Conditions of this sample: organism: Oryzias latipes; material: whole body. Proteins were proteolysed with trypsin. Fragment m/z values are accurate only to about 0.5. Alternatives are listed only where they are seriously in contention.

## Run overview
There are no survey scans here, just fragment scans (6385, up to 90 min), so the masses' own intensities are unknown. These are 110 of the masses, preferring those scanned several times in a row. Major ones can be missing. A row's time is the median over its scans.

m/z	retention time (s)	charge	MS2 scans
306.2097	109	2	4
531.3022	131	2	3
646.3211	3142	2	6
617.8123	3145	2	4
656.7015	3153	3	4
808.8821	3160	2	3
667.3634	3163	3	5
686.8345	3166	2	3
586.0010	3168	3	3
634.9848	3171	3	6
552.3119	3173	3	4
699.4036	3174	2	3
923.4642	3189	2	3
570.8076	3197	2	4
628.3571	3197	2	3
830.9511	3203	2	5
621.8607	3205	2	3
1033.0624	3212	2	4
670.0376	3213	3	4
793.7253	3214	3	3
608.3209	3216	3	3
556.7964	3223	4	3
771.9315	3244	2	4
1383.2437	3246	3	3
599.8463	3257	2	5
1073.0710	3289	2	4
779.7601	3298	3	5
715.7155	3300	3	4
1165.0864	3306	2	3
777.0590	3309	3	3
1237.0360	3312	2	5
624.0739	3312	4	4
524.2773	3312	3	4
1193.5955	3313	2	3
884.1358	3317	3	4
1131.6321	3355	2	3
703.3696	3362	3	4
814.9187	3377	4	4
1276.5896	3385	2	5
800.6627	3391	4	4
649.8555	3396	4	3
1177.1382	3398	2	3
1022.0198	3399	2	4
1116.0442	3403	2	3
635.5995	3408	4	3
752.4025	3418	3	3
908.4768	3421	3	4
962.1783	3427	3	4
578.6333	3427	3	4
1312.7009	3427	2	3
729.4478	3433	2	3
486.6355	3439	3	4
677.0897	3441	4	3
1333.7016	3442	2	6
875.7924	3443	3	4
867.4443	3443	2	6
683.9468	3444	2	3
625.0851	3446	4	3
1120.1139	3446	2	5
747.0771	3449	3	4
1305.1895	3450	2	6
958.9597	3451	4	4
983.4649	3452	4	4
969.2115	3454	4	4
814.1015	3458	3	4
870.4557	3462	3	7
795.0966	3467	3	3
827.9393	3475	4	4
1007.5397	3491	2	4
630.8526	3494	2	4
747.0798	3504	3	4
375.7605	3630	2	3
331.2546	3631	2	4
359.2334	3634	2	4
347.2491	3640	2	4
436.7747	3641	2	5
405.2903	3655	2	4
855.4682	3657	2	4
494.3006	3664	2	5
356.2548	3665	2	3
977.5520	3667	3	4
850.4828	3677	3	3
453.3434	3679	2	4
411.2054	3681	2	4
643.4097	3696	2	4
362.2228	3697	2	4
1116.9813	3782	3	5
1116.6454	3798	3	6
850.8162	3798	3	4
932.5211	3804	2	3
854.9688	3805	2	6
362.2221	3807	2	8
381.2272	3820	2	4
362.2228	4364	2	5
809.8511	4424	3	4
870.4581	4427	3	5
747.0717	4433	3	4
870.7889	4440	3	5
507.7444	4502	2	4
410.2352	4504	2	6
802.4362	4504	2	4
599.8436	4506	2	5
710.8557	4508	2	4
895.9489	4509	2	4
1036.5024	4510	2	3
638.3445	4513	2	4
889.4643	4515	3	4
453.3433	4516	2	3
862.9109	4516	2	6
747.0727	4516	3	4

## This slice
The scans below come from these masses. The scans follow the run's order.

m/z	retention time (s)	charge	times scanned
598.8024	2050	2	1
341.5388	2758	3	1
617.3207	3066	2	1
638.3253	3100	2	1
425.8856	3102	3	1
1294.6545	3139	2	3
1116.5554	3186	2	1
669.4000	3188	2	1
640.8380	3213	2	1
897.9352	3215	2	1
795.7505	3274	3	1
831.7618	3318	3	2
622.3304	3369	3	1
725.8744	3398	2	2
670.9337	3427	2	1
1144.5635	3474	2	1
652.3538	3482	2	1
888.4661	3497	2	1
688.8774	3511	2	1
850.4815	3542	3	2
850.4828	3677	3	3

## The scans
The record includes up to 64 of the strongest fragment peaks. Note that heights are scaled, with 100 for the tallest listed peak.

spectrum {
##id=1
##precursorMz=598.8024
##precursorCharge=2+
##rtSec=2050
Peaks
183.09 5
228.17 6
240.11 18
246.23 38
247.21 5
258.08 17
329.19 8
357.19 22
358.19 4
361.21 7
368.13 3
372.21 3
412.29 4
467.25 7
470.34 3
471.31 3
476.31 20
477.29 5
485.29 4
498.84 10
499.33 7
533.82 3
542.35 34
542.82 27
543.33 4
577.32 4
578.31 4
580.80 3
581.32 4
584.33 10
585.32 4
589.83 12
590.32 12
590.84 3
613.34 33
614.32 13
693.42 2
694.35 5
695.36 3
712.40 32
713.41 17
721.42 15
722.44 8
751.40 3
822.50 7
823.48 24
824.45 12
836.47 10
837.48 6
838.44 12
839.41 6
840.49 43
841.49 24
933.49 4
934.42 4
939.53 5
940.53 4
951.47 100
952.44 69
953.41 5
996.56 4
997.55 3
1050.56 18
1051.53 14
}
What each peak is: 246.23 y2 +VK; 361.21 y3 +D; 476.31 y4 +D; 613.34 y5 +H; 712.40 y6 +V; 840.49 y7 +Q; 939.53 y8 +V; 470.34 y8^2; 996.56 y9 +G; 498.84 y9^2; 542.35 y10^2 +S; 258.08 b3 +[Acetyl]-ASG; 357.19 b4 +V; 485.29 b5 +Q; 584.33 b6 +V; 721.42 b7 +H; 836.47 b8 +D; 951.47 b9 +D; 1050.56 b10 +V; 228.17 y2-H2O; 694.35 y6-H2O; 822.50 y7-H2O; 823.48 y7-NH3; 183.09 b2-H2O; 240.11 b3-H2O; 467.25 b5-H2O; 933.49 b9-H2O; 934.42 b9-NH3; 329.19 a4; 693.42 a7; 589.83 prec-H2O^2; 358.19 b4 13C; 477.29 y4 13C; 585.32 b6 13C; 614.32 y5 13C; 713.41 y6 13C; 722.44 b7 13C; 824.45 y7-NH3 13C; 837.48 b8 13C; 841.49 y7 13C; 940.53 y8 13C; 952.44 b9 13C; 997.55 y9 13C; 1051.53 b10 13C
Proposed peptides: {"[Acetyl]-ASGVQVHDDVK": 0.99}

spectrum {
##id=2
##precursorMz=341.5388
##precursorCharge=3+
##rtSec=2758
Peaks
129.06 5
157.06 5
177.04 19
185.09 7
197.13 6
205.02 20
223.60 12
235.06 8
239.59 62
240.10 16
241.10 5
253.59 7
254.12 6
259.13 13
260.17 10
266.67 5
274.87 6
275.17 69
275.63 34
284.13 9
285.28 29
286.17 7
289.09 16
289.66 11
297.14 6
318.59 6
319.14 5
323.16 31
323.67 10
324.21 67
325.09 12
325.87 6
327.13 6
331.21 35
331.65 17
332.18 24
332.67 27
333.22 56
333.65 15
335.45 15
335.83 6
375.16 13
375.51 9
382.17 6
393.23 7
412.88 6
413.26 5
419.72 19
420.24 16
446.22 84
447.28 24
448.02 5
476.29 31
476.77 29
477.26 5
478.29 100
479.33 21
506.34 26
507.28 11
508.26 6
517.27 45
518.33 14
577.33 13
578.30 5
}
What each peak is: 260.17 y2 +LK; 331.21 y3 +A; 446.22 y4 +D; 223.60 y4^2; 517.27 y5 +A; 259.13 y5^2; 419.72 y8^2 +HAL; 476.29 y9^2 +L; 185.09 b2 +AL; 393.23 b4 +HA; 197.13 b4^2; 506.34 b5 +L; 577.33 b6 +A; 289.09 b6^2; 382.17 b8^2 +DA; 129.06 y1-H2O; 375.16 b4-H2O; 447.28 y4 13C; 507.28 b5 13C; 518.33 y5 13C; 578.30 b6 13C
Proposed peptides: {"ALHALADALK": 0.99}

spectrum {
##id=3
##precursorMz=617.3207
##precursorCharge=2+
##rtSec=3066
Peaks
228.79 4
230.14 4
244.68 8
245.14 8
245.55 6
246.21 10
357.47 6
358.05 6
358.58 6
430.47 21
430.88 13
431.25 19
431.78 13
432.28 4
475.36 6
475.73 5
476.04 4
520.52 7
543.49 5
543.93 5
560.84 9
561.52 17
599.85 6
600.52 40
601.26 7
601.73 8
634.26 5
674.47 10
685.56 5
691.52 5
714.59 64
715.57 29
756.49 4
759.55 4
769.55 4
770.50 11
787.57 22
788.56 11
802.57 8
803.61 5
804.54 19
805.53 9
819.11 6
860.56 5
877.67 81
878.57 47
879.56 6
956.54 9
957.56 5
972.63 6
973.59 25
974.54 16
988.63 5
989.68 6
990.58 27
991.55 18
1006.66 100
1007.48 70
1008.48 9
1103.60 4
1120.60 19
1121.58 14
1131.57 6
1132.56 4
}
What each peak is: 430.47 y3 +WPK; 543.49 y4 +I; 600.52 y5 +G; 714.59 y6 +N; 877.67 y7 +Y; 1006.66 y8 +E; 1120.60 y9 +N; 560.84 y9^2; 357.47 b3 +INE; 520.52 b4 +Y; 691.52 b6 +NG; 804.54 b7 +I; 990.58 b8 +W; 860.56 y7-NH3; 988.63 y8-H2O; 989.68 y8-NH3; 1103.60 y9-NH3; 674.47 b6-NH3; 787.57 b7-NH3; 972.63 b8-H2O; 973.59 b8-NH3; 715.57 y6 13C; 788.56 b7-NH3 13C; 805.53 b7 13C; 878.57 y7 13C; 974.54 b8-NH3 13C; 991.55 b8 13C; 1007.48 y8 13C; 1121.58 y9 13C
Proposed peptides: {"INEYNGIWPK": 0.99}

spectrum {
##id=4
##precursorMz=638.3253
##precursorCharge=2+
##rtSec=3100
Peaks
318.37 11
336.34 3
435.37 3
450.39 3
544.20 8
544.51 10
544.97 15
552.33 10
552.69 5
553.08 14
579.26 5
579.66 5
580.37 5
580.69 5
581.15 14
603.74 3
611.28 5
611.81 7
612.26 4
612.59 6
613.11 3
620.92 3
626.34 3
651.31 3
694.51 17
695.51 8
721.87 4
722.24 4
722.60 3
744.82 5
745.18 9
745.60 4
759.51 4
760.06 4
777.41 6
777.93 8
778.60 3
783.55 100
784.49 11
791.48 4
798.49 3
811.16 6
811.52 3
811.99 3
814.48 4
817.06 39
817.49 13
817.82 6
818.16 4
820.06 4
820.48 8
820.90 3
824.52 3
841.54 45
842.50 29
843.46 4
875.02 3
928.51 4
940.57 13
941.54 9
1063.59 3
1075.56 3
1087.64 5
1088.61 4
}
What each peak is: 450.39 y3 +FKR; 694.51 y5 +DE; 841.54 y6 +F; 940.57 y7 +V; 1087.64 y8 +F; 544.51 y8^2; 336.34 b3 +STF; 435.37 b4 +V; 824.52 y6-NH3; 318.37 b3-H2O; 695.51 y5 13C; 842.50 y6 13C; 941.54 y7 13C; 1088.61 y8 13C
Proposed peptides: {"STFVFDEFKR": 0.99}

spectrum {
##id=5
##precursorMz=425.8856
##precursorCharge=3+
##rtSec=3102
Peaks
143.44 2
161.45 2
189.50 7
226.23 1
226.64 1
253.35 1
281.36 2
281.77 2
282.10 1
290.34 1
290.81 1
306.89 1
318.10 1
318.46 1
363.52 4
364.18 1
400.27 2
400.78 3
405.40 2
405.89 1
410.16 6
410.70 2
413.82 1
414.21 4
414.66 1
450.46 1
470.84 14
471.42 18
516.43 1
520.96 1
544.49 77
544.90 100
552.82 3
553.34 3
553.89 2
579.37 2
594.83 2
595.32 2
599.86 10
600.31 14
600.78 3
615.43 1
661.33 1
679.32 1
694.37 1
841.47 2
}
What each peak is: 579.37 y4; 470.84 y7^2 +VFD; 544.49 y8^2 +F; 363.52 y8^3
Proposed peptides: {"STFVFDEFKR": 0.99}

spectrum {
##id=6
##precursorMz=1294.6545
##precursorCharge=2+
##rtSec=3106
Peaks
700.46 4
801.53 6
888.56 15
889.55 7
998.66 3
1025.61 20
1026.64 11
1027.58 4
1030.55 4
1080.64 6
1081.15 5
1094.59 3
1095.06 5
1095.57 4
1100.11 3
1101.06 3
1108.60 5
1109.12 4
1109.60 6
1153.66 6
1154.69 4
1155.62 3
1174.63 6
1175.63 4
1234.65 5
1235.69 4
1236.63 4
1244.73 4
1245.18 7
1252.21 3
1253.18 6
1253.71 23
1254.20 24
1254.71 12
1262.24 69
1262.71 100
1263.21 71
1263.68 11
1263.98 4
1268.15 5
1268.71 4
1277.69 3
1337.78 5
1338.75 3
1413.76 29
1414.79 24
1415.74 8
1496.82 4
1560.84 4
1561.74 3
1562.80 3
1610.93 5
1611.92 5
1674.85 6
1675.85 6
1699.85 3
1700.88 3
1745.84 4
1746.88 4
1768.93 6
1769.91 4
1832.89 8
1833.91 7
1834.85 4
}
What each peak is: 700.46 y6; 801.53 y7 +T; 888.56 y8 +S; 1025.61 y9 +H; 1153.66 y10 +Q; 1413.76 y12 +PY; 1560.84 y13 +M[Oxidation]; 1674.85 y14 +N; 1745.84 y15 +A; 1832.89 y16 +S; 1094.59 y19^2 +EIL; 1244.73 y22^2 +NSV; 1027.58 b10; 1174.63 b11 +M[Oxidation]; 1562.80 b14 +PYQ; 1699.85 b15 +H; 1253.71 b12-H2O; 1768.93 b16-H2O; 889.55 y8 13C; 1026.64 y9 13C; 1154.69 y10 13C; 1175.63 b11 13C; 1414.79 y12 13C; 1561.74 y13 13C; 1675.85 y14 13C; 1700.88 b15 13C; 1746.88 y15 13C; 1833.91 y16 13C
Proposed peptides: {"VNSVEILSANM[Oxidation]PYQHSTGNIQIR selected as M+1": 0.90}

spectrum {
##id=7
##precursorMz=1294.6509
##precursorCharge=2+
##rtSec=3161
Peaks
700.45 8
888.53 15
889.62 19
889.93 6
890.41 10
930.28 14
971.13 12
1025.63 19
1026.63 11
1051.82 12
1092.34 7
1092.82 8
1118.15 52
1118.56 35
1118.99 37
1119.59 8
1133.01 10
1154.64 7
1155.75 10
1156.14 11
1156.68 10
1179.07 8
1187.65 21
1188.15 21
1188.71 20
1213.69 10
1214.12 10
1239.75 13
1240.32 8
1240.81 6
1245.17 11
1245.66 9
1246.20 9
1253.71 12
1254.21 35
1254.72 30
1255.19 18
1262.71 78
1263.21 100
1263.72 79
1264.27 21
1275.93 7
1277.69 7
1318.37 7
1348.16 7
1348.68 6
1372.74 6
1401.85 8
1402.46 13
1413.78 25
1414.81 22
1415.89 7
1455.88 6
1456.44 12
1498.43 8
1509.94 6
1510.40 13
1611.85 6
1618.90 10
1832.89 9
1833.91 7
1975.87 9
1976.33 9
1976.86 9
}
What each peak is: 700.45 y6; 888.53 y8 +ST; 1025.63 y9 +H; 1154.64 y10 +Q[Deamidated]; 1188.15 y21^2; 1245.17 y22^2 +N; 1179.07 y21-H2O^2; 1156.68 b11-H2O; 1253.71 b12-H2O; 1254.72 b12-NH3; 1026.63 y9 13C
Proposed peptides: {"VNSVEILSANM[Oxidation]PYQ[Deamidated]HSTGNIQIR": 0.75}

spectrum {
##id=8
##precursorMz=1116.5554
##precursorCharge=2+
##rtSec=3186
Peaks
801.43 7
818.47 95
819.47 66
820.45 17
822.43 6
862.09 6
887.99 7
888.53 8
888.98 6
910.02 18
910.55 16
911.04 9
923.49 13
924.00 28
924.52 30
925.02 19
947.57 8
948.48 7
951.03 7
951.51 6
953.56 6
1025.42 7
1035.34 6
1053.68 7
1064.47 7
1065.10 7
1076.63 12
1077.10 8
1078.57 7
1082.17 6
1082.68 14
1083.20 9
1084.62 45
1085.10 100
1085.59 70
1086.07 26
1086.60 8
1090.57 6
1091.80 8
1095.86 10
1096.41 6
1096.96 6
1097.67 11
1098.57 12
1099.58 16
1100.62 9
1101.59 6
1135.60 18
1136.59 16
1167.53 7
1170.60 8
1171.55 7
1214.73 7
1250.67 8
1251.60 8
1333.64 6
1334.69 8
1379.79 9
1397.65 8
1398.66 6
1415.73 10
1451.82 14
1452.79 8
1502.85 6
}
What each peak is: 818.47 y7; 947.57 y8 +E; 1135.60 y10 +ST; 1250.67 y11 +D; 1097.67 b10; 801.43 y7-NH3; 1167.53 b11-NH3; 1136.59 y10 13C
Proposed peptides: {"[Gln->pyro-Glu]-QLIVGVNKM[Oxidation]DSTEPPYSQAR": 0.90}

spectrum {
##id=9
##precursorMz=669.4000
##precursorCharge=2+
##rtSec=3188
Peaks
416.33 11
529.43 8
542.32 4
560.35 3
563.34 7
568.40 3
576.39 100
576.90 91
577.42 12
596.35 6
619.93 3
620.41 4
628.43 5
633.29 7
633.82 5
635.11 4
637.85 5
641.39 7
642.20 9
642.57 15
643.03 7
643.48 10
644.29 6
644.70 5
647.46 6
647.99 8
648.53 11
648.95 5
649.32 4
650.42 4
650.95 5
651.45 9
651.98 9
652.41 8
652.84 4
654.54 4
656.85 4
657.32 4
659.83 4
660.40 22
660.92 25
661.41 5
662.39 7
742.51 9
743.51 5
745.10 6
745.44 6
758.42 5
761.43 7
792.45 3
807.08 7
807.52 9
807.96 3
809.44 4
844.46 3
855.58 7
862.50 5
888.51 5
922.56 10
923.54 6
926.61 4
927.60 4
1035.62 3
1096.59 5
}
What each peak is: 416.33 y3 +IQR; 529.43 y4 +I; 628.43 y5 +V; 742.51 y6 +N; 855.58 y7 +L; 926.61 y8 +A; 576.39 y10^2 +PQ; 596.35 b6; 809.44 b8 +NV; 922.56 b9 +I; 1035.62 b10 +I; 792.45 b8-NH3; 660.40 prec-H2O^2; 743.51 y6 13C; 923.54 b9 13C
Proposed peptides: {"VSPQALNVIIQR": 0.99}

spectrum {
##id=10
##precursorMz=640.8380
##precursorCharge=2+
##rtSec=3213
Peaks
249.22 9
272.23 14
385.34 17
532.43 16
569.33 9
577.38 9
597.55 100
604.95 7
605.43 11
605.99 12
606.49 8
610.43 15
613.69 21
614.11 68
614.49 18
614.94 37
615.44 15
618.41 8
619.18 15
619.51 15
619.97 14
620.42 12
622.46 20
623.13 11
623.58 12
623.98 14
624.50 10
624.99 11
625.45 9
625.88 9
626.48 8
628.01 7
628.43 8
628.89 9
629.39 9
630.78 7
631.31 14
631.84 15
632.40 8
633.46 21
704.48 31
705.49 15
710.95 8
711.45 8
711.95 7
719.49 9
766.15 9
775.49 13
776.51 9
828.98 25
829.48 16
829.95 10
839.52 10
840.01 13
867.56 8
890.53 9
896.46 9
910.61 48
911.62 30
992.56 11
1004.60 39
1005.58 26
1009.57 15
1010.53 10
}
What each peak is: 272.23 y2 +PR; 385.34 y3 +L; 532.43 y4 +F; 633.46 y5 +T; 704.48 y6 +A; 775.49 y7 +A; 890.53 y8 +D; 1004.60 y9 +N; 577.38 b5; 896.46 b8 +ATF; 1009.57 b9 +L; 631.31 b6-NH3; 992.56 b9-NH3; 249.22 a2; 631.84 prec-H2O^2; 705.49 y6 13C; 1005.58 y9 13C; 1010.53 b9 13C
Proposed peptides: {"YINDAATFLPR": 0.99}

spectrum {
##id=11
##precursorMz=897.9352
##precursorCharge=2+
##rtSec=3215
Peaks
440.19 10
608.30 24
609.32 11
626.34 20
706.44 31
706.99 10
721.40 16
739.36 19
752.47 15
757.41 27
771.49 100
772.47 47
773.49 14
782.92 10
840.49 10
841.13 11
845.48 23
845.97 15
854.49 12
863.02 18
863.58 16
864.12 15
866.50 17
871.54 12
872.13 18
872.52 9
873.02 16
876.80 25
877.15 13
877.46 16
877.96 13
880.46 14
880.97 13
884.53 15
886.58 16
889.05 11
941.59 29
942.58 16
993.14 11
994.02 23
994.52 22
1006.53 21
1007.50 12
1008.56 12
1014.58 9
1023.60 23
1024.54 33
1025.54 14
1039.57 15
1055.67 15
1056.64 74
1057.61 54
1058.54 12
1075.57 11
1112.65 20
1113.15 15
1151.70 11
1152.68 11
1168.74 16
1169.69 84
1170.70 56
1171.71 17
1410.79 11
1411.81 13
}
What each peak is: 771.49 y7; 884.53 y8 +L; 941.59 y9 +G; 1056.64 y10 +N[Deamidated]; 1169.69 y11 +I; 440.19 b3 +YEM[Oxidation]; 626.34 b5 +SV; 739.36 b6 +I; 854.49 b7 +N[Deamidated]; 1024.54 b9 +GL; 866.50 y8-H2O; 1039.57 y10-NH3; 1151.70 y11-H2O; 1152.68 y11-NH3; 608.30 b5-H2O; 721.40 b6-H2O; 1006.53 b9-H2O; 889.05 prec-H2O^2; 609.32 b5-H2O 13C; 772.47 y7 13C; 942.58 y9 13C; 1025.54 b9 13C; 1057.61 y10 13C; 1170.70 y11 13C
Proposed peptides: {"YEM[Oxidation]SVIN[Deamidated]GLPEEGLAR": 0.90}

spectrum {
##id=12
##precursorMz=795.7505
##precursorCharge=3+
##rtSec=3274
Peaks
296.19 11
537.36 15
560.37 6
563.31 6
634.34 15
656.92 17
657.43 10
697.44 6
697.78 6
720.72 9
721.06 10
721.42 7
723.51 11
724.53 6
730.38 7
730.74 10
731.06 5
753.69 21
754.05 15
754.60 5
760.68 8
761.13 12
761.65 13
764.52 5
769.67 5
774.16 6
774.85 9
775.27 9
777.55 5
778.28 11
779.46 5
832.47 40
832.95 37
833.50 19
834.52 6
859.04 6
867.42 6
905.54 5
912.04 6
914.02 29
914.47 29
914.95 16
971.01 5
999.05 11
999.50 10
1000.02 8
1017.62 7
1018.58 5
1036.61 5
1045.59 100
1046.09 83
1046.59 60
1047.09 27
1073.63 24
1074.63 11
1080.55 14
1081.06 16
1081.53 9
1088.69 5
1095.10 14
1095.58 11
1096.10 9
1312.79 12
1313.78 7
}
What each peak is: 563.31 y4; 634.34 y5 +A; 905.54 y8 +ATV; 1073.63 y10 +PA; 537.36 y10^2; 859.04 y15^2; 1045.59 y18^2 +PFE; 1095.10 y19^2 +V; 730.74 y19^3; 296.19 b3 +PVV; 1312.79 b11; 656.92 b11^2; 912.04 b17^2; 914.47 y16-H2O^2; 1036.61 y18-H2O^2; 1088.69 a9; 1074.63 y10 13C; 1313.78 b11 13C
Proposed peptides: {"PVVPFEQRYPVPAATVAVEC[Carbamidomethyl]R": 0.90}

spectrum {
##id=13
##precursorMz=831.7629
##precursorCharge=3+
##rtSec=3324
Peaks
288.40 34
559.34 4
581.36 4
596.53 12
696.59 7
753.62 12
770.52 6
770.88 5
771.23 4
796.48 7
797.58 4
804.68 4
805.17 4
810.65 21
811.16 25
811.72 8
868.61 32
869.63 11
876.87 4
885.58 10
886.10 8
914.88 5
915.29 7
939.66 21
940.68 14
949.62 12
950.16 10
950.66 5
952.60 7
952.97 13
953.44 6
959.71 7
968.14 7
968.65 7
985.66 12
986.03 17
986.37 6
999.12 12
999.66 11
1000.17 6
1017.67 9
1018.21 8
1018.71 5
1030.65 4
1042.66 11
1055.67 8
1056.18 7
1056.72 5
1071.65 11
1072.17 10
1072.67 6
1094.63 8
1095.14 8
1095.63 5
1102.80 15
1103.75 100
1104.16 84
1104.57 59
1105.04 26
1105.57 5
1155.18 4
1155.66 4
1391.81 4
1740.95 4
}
What each peak is: 288.40 y2 +IR; 753.62 y7; 868.61 y8 +N[Deamidated]; 939.66 y9 +A; 1102.80 y10 +Y; 885.58 y15^2; 949.62 y16^2 +K; 999.12 y17^2 +V; 1055.67 y18^2 +L; 1155.18 y20^2 +AQ; 596.53 b6; 1391.81 b12; 1740.95 b15 +YAN[Deamidated]; 968.14 b17^2 +GH; 1017.67 b18^2 +V; 1103.75 b20^2 +GD; 869.63 y8 13C; 940.68 y9 13C
Proposed peptides: {"IAAQLVKPFM[Oxidation]FEYAN[Deamidated]GHVGDIR": 0.98}

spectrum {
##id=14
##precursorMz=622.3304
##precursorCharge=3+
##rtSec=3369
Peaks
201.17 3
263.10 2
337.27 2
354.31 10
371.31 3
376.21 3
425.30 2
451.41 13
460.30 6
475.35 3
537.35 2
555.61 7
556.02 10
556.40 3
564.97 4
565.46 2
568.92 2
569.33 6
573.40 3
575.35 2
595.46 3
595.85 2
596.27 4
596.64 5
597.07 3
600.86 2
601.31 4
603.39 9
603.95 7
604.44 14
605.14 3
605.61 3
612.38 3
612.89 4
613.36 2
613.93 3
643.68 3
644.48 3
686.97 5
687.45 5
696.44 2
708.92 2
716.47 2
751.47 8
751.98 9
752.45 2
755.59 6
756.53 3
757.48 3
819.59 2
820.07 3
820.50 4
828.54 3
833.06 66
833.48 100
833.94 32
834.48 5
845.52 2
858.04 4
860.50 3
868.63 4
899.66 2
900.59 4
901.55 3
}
What each peak is: -
Proposed peptides: not identified

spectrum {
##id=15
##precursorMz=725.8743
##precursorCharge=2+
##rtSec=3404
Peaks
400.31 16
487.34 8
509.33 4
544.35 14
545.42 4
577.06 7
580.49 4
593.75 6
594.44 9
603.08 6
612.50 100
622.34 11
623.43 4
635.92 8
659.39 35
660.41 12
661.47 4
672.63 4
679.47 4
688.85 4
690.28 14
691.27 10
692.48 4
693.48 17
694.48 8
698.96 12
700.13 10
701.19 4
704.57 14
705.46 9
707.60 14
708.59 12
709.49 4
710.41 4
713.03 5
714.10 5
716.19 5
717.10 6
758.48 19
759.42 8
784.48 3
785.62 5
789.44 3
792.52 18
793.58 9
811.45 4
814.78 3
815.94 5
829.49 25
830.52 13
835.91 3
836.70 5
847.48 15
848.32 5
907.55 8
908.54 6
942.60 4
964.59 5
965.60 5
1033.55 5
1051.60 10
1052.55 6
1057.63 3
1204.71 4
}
What each peak is: 400.31 y4; 487.34 y5 +S; 544.35 y6 +G; 659.39 y7 +D; 758.48 y8 +V; 829.49 y9 +A; 942.60 y10 +I; 1057.63 y11 +D; 1204.71 y12 +F; 509.33 b4; 622.34 b5 +I; 693.48 b6 +A; 792.52 b7 +V; 907.55 b8 +D; 964.59 b9 +G; 1051.60 b10 +S; 811.45 y9-H2O; 1033.55 b10-H2O; 594.44 a5; 545.42 y6 13C; 623.43 b5 13C; 660.41 y7 13C; 694.48 b6 13C; 759.42 y8 13C; 793.58 b7 13C; 830.52 y9 13C; 1052.55 b10 13C
Proposed peptides: {"VFFDIAVDGSPAGR": 0.99}

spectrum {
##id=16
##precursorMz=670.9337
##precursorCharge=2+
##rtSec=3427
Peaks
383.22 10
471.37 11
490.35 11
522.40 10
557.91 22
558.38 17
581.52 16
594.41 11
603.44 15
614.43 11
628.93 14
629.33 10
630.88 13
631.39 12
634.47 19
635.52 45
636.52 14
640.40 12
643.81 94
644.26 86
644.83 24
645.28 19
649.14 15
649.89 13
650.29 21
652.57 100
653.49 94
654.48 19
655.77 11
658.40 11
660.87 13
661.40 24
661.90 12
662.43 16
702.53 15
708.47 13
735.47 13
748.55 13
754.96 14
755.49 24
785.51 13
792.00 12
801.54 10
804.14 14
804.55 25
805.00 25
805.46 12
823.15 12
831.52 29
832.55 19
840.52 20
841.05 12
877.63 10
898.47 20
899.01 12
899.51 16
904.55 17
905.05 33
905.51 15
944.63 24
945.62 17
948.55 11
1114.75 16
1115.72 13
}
What each peak is: 490.35 y4; 603.44 y5 +L; 702.53 y6 +V; 831.52 y7 +E; 944.63 y8 +L; 1114.75 y10 +GL; 832.55 y7 13C; 945.62 y8 13C; 1115.72 y10 13C
Proposed peptides: {"LIGLLEVLSQKK": 0.90}

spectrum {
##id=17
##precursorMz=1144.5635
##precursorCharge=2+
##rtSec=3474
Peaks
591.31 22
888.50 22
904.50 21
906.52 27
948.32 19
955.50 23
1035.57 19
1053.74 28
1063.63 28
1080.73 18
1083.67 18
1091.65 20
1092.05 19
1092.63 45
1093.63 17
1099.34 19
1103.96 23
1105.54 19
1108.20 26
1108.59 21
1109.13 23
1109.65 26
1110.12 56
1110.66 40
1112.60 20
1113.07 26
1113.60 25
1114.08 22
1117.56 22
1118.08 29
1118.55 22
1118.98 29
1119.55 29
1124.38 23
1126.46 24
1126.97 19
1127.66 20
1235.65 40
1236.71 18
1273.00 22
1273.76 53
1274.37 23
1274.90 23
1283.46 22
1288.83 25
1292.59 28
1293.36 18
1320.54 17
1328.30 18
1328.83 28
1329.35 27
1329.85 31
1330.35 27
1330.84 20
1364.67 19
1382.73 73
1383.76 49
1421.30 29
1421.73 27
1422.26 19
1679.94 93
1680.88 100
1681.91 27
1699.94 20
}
What each peak is: 1063.63 y9; 1235.65 y11 +GD; 1382.73 y12 +F; 1679.94 y15 +PTV; 904.50 y16^2 +Q; 906.52 b8; 1053.74 b9 +F; 1110.66 b10 +G; 1364.67 y12-H2O; 591.31 b5-H2O; 888.50 b8-H2O; 1035.57 b9-H2O; 1092.63 b10-H2O; 1236.71 y11 13C; 1383.76 y12 13C; 1680.88 y15 13C
Proposed peptides: {"GYFIQPTVFGDVQDNM[Oxidation]TIAR": 0.90}

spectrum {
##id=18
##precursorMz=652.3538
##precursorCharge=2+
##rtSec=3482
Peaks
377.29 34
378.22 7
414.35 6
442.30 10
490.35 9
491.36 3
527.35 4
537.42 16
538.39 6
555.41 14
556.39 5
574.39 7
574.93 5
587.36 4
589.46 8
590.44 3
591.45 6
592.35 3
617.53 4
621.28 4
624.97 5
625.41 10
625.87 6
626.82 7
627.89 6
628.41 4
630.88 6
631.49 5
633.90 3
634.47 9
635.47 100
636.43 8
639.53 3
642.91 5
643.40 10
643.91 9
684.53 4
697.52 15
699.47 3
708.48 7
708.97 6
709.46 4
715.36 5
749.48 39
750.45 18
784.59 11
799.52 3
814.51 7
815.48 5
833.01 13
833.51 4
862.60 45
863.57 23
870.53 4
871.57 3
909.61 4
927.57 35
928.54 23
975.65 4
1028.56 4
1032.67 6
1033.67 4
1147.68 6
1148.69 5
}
What each peak is: 377.29 y3 +TEK; 490.35 y4 +L; 589.46 y5 +V; 749.48 y6 +C[Carbamidomethyl]; 862.60 y7 +L; 975.65 y8 +L; 1032.67 y9 +G; 1147.68 y10 +D; 574.39 y10^2; 442.30 b5; 555.41 b6 +L; 715.36 b7 +C[Carbamidomethyl]; 814.51 b8 +V; 927.57 b9 +L; 1028.56 b10 +T; 537.42 b6-H2O; 697.52 b7-H2O; 909.61 b9-H2O; 414.35 a5; 643.40 prec-H2O^2; 378.22 y3 13C; 491.36 y4 13C; 538.39 b6-H2O 13C; 556.39 b6 13C; 590.44 y5 13C; 750.45 y6 13C; 863.57 y7 13C; 928.54 b9 13C; 1033.67 y9 13C; 1148.69 y10 13C
Proposed peptides: {"GVDGLLC[Carbamidomethyl]VLTEK": 0.99}

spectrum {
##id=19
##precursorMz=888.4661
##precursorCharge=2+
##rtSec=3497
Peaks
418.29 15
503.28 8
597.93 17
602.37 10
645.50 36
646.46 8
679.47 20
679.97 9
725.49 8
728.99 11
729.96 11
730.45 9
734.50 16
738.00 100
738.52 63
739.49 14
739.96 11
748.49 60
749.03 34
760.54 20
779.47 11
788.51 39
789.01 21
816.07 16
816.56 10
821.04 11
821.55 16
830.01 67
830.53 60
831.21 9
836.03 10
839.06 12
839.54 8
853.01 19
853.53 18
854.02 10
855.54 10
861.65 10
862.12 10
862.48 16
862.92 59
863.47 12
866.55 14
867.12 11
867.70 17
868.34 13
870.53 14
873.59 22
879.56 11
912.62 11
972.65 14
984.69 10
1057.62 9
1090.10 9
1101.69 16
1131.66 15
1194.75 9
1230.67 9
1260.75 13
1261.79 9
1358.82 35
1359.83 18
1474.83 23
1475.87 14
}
What each peak is: 418.29 y3 +HYV; 645.50 y5 +KV; 760.54 y6 +D; 873.59 y7 +I; 972.65 y8 +V; 1101.69 y9 +E; 1230.67 y10 +E; 1474.83 y12 +PF; 738.00 y12^2; 788.51 y13^2 +T; 1131.66 b10; 1358.82 b12 +KV; 748.49 b13^2 +H; 830.01 b14^2 +Y; 855.54 y7-H2O; 879.56 prec-H2O^2; 646.46 y5 13C; 1475.87 y12 13C
Proposed peptides: {"SLTPFEEVIDKVHYV": 0.99}

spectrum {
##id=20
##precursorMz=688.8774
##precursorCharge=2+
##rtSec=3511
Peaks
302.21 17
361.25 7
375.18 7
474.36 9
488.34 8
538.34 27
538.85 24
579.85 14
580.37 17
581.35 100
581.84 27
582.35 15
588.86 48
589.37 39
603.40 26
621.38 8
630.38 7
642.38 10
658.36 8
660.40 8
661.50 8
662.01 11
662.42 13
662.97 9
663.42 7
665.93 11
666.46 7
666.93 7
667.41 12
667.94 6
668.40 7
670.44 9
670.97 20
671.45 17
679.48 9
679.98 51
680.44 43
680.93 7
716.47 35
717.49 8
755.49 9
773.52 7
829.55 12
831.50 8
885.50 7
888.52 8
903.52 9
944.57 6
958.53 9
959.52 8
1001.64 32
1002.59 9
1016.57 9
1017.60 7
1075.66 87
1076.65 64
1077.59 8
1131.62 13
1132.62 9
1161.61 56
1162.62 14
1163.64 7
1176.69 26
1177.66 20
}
Compared with scan 19, the neutral mass is about 399.18 Da lighter. Recurring here: that scan's b10. Shifted by that mass, divided by the ion's charge: scan 19's b14^2 to 630.38 (b11^2 here), y6 to 361.25 (y3 here), y7 to 474.36 (y4 here), y10 to 831.50 (y7 here), y12 to 1075.66 (y9 here).
What each peak is: 361.25 y3 +DKV; 474.36 y4 +I; 831.50 y7 +EEV; 1075.66 y9 +PF; 538.34 y9^2; 1176.69 y10 +T; 588.86 y10^2; 302.21 b3 +SLT; 903.52 b8; 1016.57 b9 +I; 1131.62 b10 +D; 630.38 b11^2 +K; 658.36 b6-NH3; 885.50 b8-H2O; 679.98 prec-H2O^2; 1017.60 b9 13C; 1076.65 y9 13C; 1132.62 b10 13C; 1177.66 y10 13C
Proposed peptides: {"SLTPFEEVIDKV": 0.98}

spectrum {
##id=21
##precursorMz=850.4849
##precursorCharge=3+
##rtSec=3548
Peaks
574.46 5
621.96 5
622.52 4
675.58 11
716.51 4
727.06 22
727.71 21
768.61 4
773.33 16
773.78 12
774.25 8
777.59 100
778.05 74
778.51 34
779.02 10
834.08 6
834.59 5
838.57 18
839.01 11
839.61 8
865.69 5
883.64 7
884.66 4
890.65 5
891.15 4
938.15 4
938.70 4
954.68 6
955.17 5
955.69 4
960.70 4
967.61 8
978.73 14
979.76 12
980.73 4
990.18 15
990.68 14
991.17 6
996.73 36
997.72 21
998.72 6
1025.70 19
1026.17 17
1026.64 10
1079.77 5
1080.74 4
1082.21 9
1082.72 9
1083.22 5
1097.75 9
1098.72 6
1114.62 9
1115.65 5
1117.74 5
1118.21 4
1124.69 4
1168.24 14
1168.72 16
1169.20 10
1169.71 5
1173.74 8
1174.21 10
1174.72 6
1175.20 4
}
What each peak is: 574.46 y6; 675.58 y7 +T; 838.57 y8 +Y; 967.61 y9 +E; 1114.62 y10 +F; 727.06 y13^2 +PIK; 777.59 y14^2 +T; 834.08 y15^2 +L; 890.65 y16^2 +L; 954.68 y17^2 +Q; 990.18 y18^2 +A; 1025.70 y19^2 +A; 1082.21 y20^2 +L; 1117.74 y21^2 +A; 1168.24 y22^2 +T; 883.64 b9; 996.73 b10 +L; 1097.75 b11 +T; 938.15 b17^2; 1173.74 b22^2; 865.69 b9-H2O; 978.73 b10-H2O; 1079.77 b11-H2O; 884.66 b9 13C; 997.72 b10 13C; 1098.72 b11 13C; 1115.65 y10 13C
Proposed peptides: {"LTTALAAQLLTPIKFEYTN[Deamidated]GVVGK": 0.90}

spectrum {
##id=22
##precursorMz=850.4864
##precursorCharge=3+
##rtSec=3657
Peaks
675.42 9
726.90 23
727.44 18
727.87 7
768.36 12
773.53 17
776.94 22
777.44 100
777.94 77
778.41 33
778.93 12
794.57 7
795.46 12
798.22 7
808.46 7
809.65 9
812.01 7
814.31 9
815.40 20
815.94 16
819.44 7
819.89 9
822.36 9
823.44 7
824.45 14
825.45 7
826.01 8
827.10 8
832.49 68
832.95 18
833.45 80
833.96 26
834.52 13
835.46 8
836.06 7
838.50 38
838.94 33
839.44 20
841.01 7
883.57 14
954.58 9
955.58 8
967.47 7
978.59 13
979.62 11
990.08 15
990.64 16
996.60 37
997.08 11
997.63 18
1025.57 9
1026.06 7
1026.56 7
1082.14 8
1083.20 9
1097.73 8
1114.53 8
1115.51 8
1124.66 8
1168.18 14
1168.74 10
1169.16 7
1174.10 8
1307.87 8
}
Same precursor as scan 21, but 2 min later. Shared peaks include that scan's y13^2, y14^2, y15^2, y17^2, y18^2, y19^2, y20^2 and y22^2.
What each peak is: 675.42 y7; 838.50 y8 +Y; 967.47 y9 +E; 1114.53 y10 +F; 726.90 y13^2 +PIK; 777.44 y14^2 +T; 833.96 y15^2 +L; 954.58 y17^2 +QL; 990.08 y18^2 +A; 1025.57 y19^2 +A; 1082.14 y20^2 +L; 1168.18 y22^2 +TA; 883.57 b9; 996.60 b10 +L; 1097.73 b11 +T; 1307.87 b13 +PI; 978.59 b10-H2O
Proposed peptides: {"LTTALAAQLLTPIKFEYTN[Deamidated]GVVGK": 0.90}

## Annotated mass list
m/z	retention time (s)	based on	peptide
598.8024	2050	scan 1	[Acetyl]-ASGVQVHDDVK
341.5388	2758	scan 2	ALHALADALK
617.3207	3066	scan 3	INEYNGIWPK
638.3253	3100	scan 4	STFVFDEFKR
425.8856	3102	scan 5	STFVFDEFKR
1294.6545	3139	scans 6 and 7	VNSVEILSANM[Oxidation]PYQHSTGNIQIR selected as M+1
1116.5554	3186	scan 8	[Gln->pyro-Glu]-QLIVGVNKM[Oxidation]DSTEPPYSQAR
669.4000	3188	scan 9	VSPQALNVIIQR
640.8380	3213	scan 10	YINDAATFLPR
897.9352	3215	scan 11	YEM[Oxidation]SVIN[Deamidated]GLPEEGLAR
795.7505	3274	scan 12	PVVPFEQRYPVPAATVAVEC[Carbamidomethyl]R
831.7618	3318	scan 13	IAAQLVKPFM[Oxidation]FEYAN[Deamidated]GHVGDIR
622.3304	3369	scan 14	no label
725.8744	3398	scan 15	VFFDIAVDGSPAGR
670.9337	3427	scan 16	LIGLLEVLSQKK
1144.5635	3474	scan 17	GYFIQPTVFGDVQDNM[Oxidation]TIAR
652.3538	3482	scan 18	GVDGLLC[Carbamidomethyl]VLTEK
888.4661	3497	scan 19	SLTPFEEVIDKVHYV
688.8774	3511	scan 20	SLTPFEEVIDKV
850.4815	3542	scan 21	LTTALAAQLLTPIKFEYTN[Deamidated]GVVGK
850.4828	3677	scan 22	LTTALAAQLLTPIKFEYTN[Deamidated]GVVGK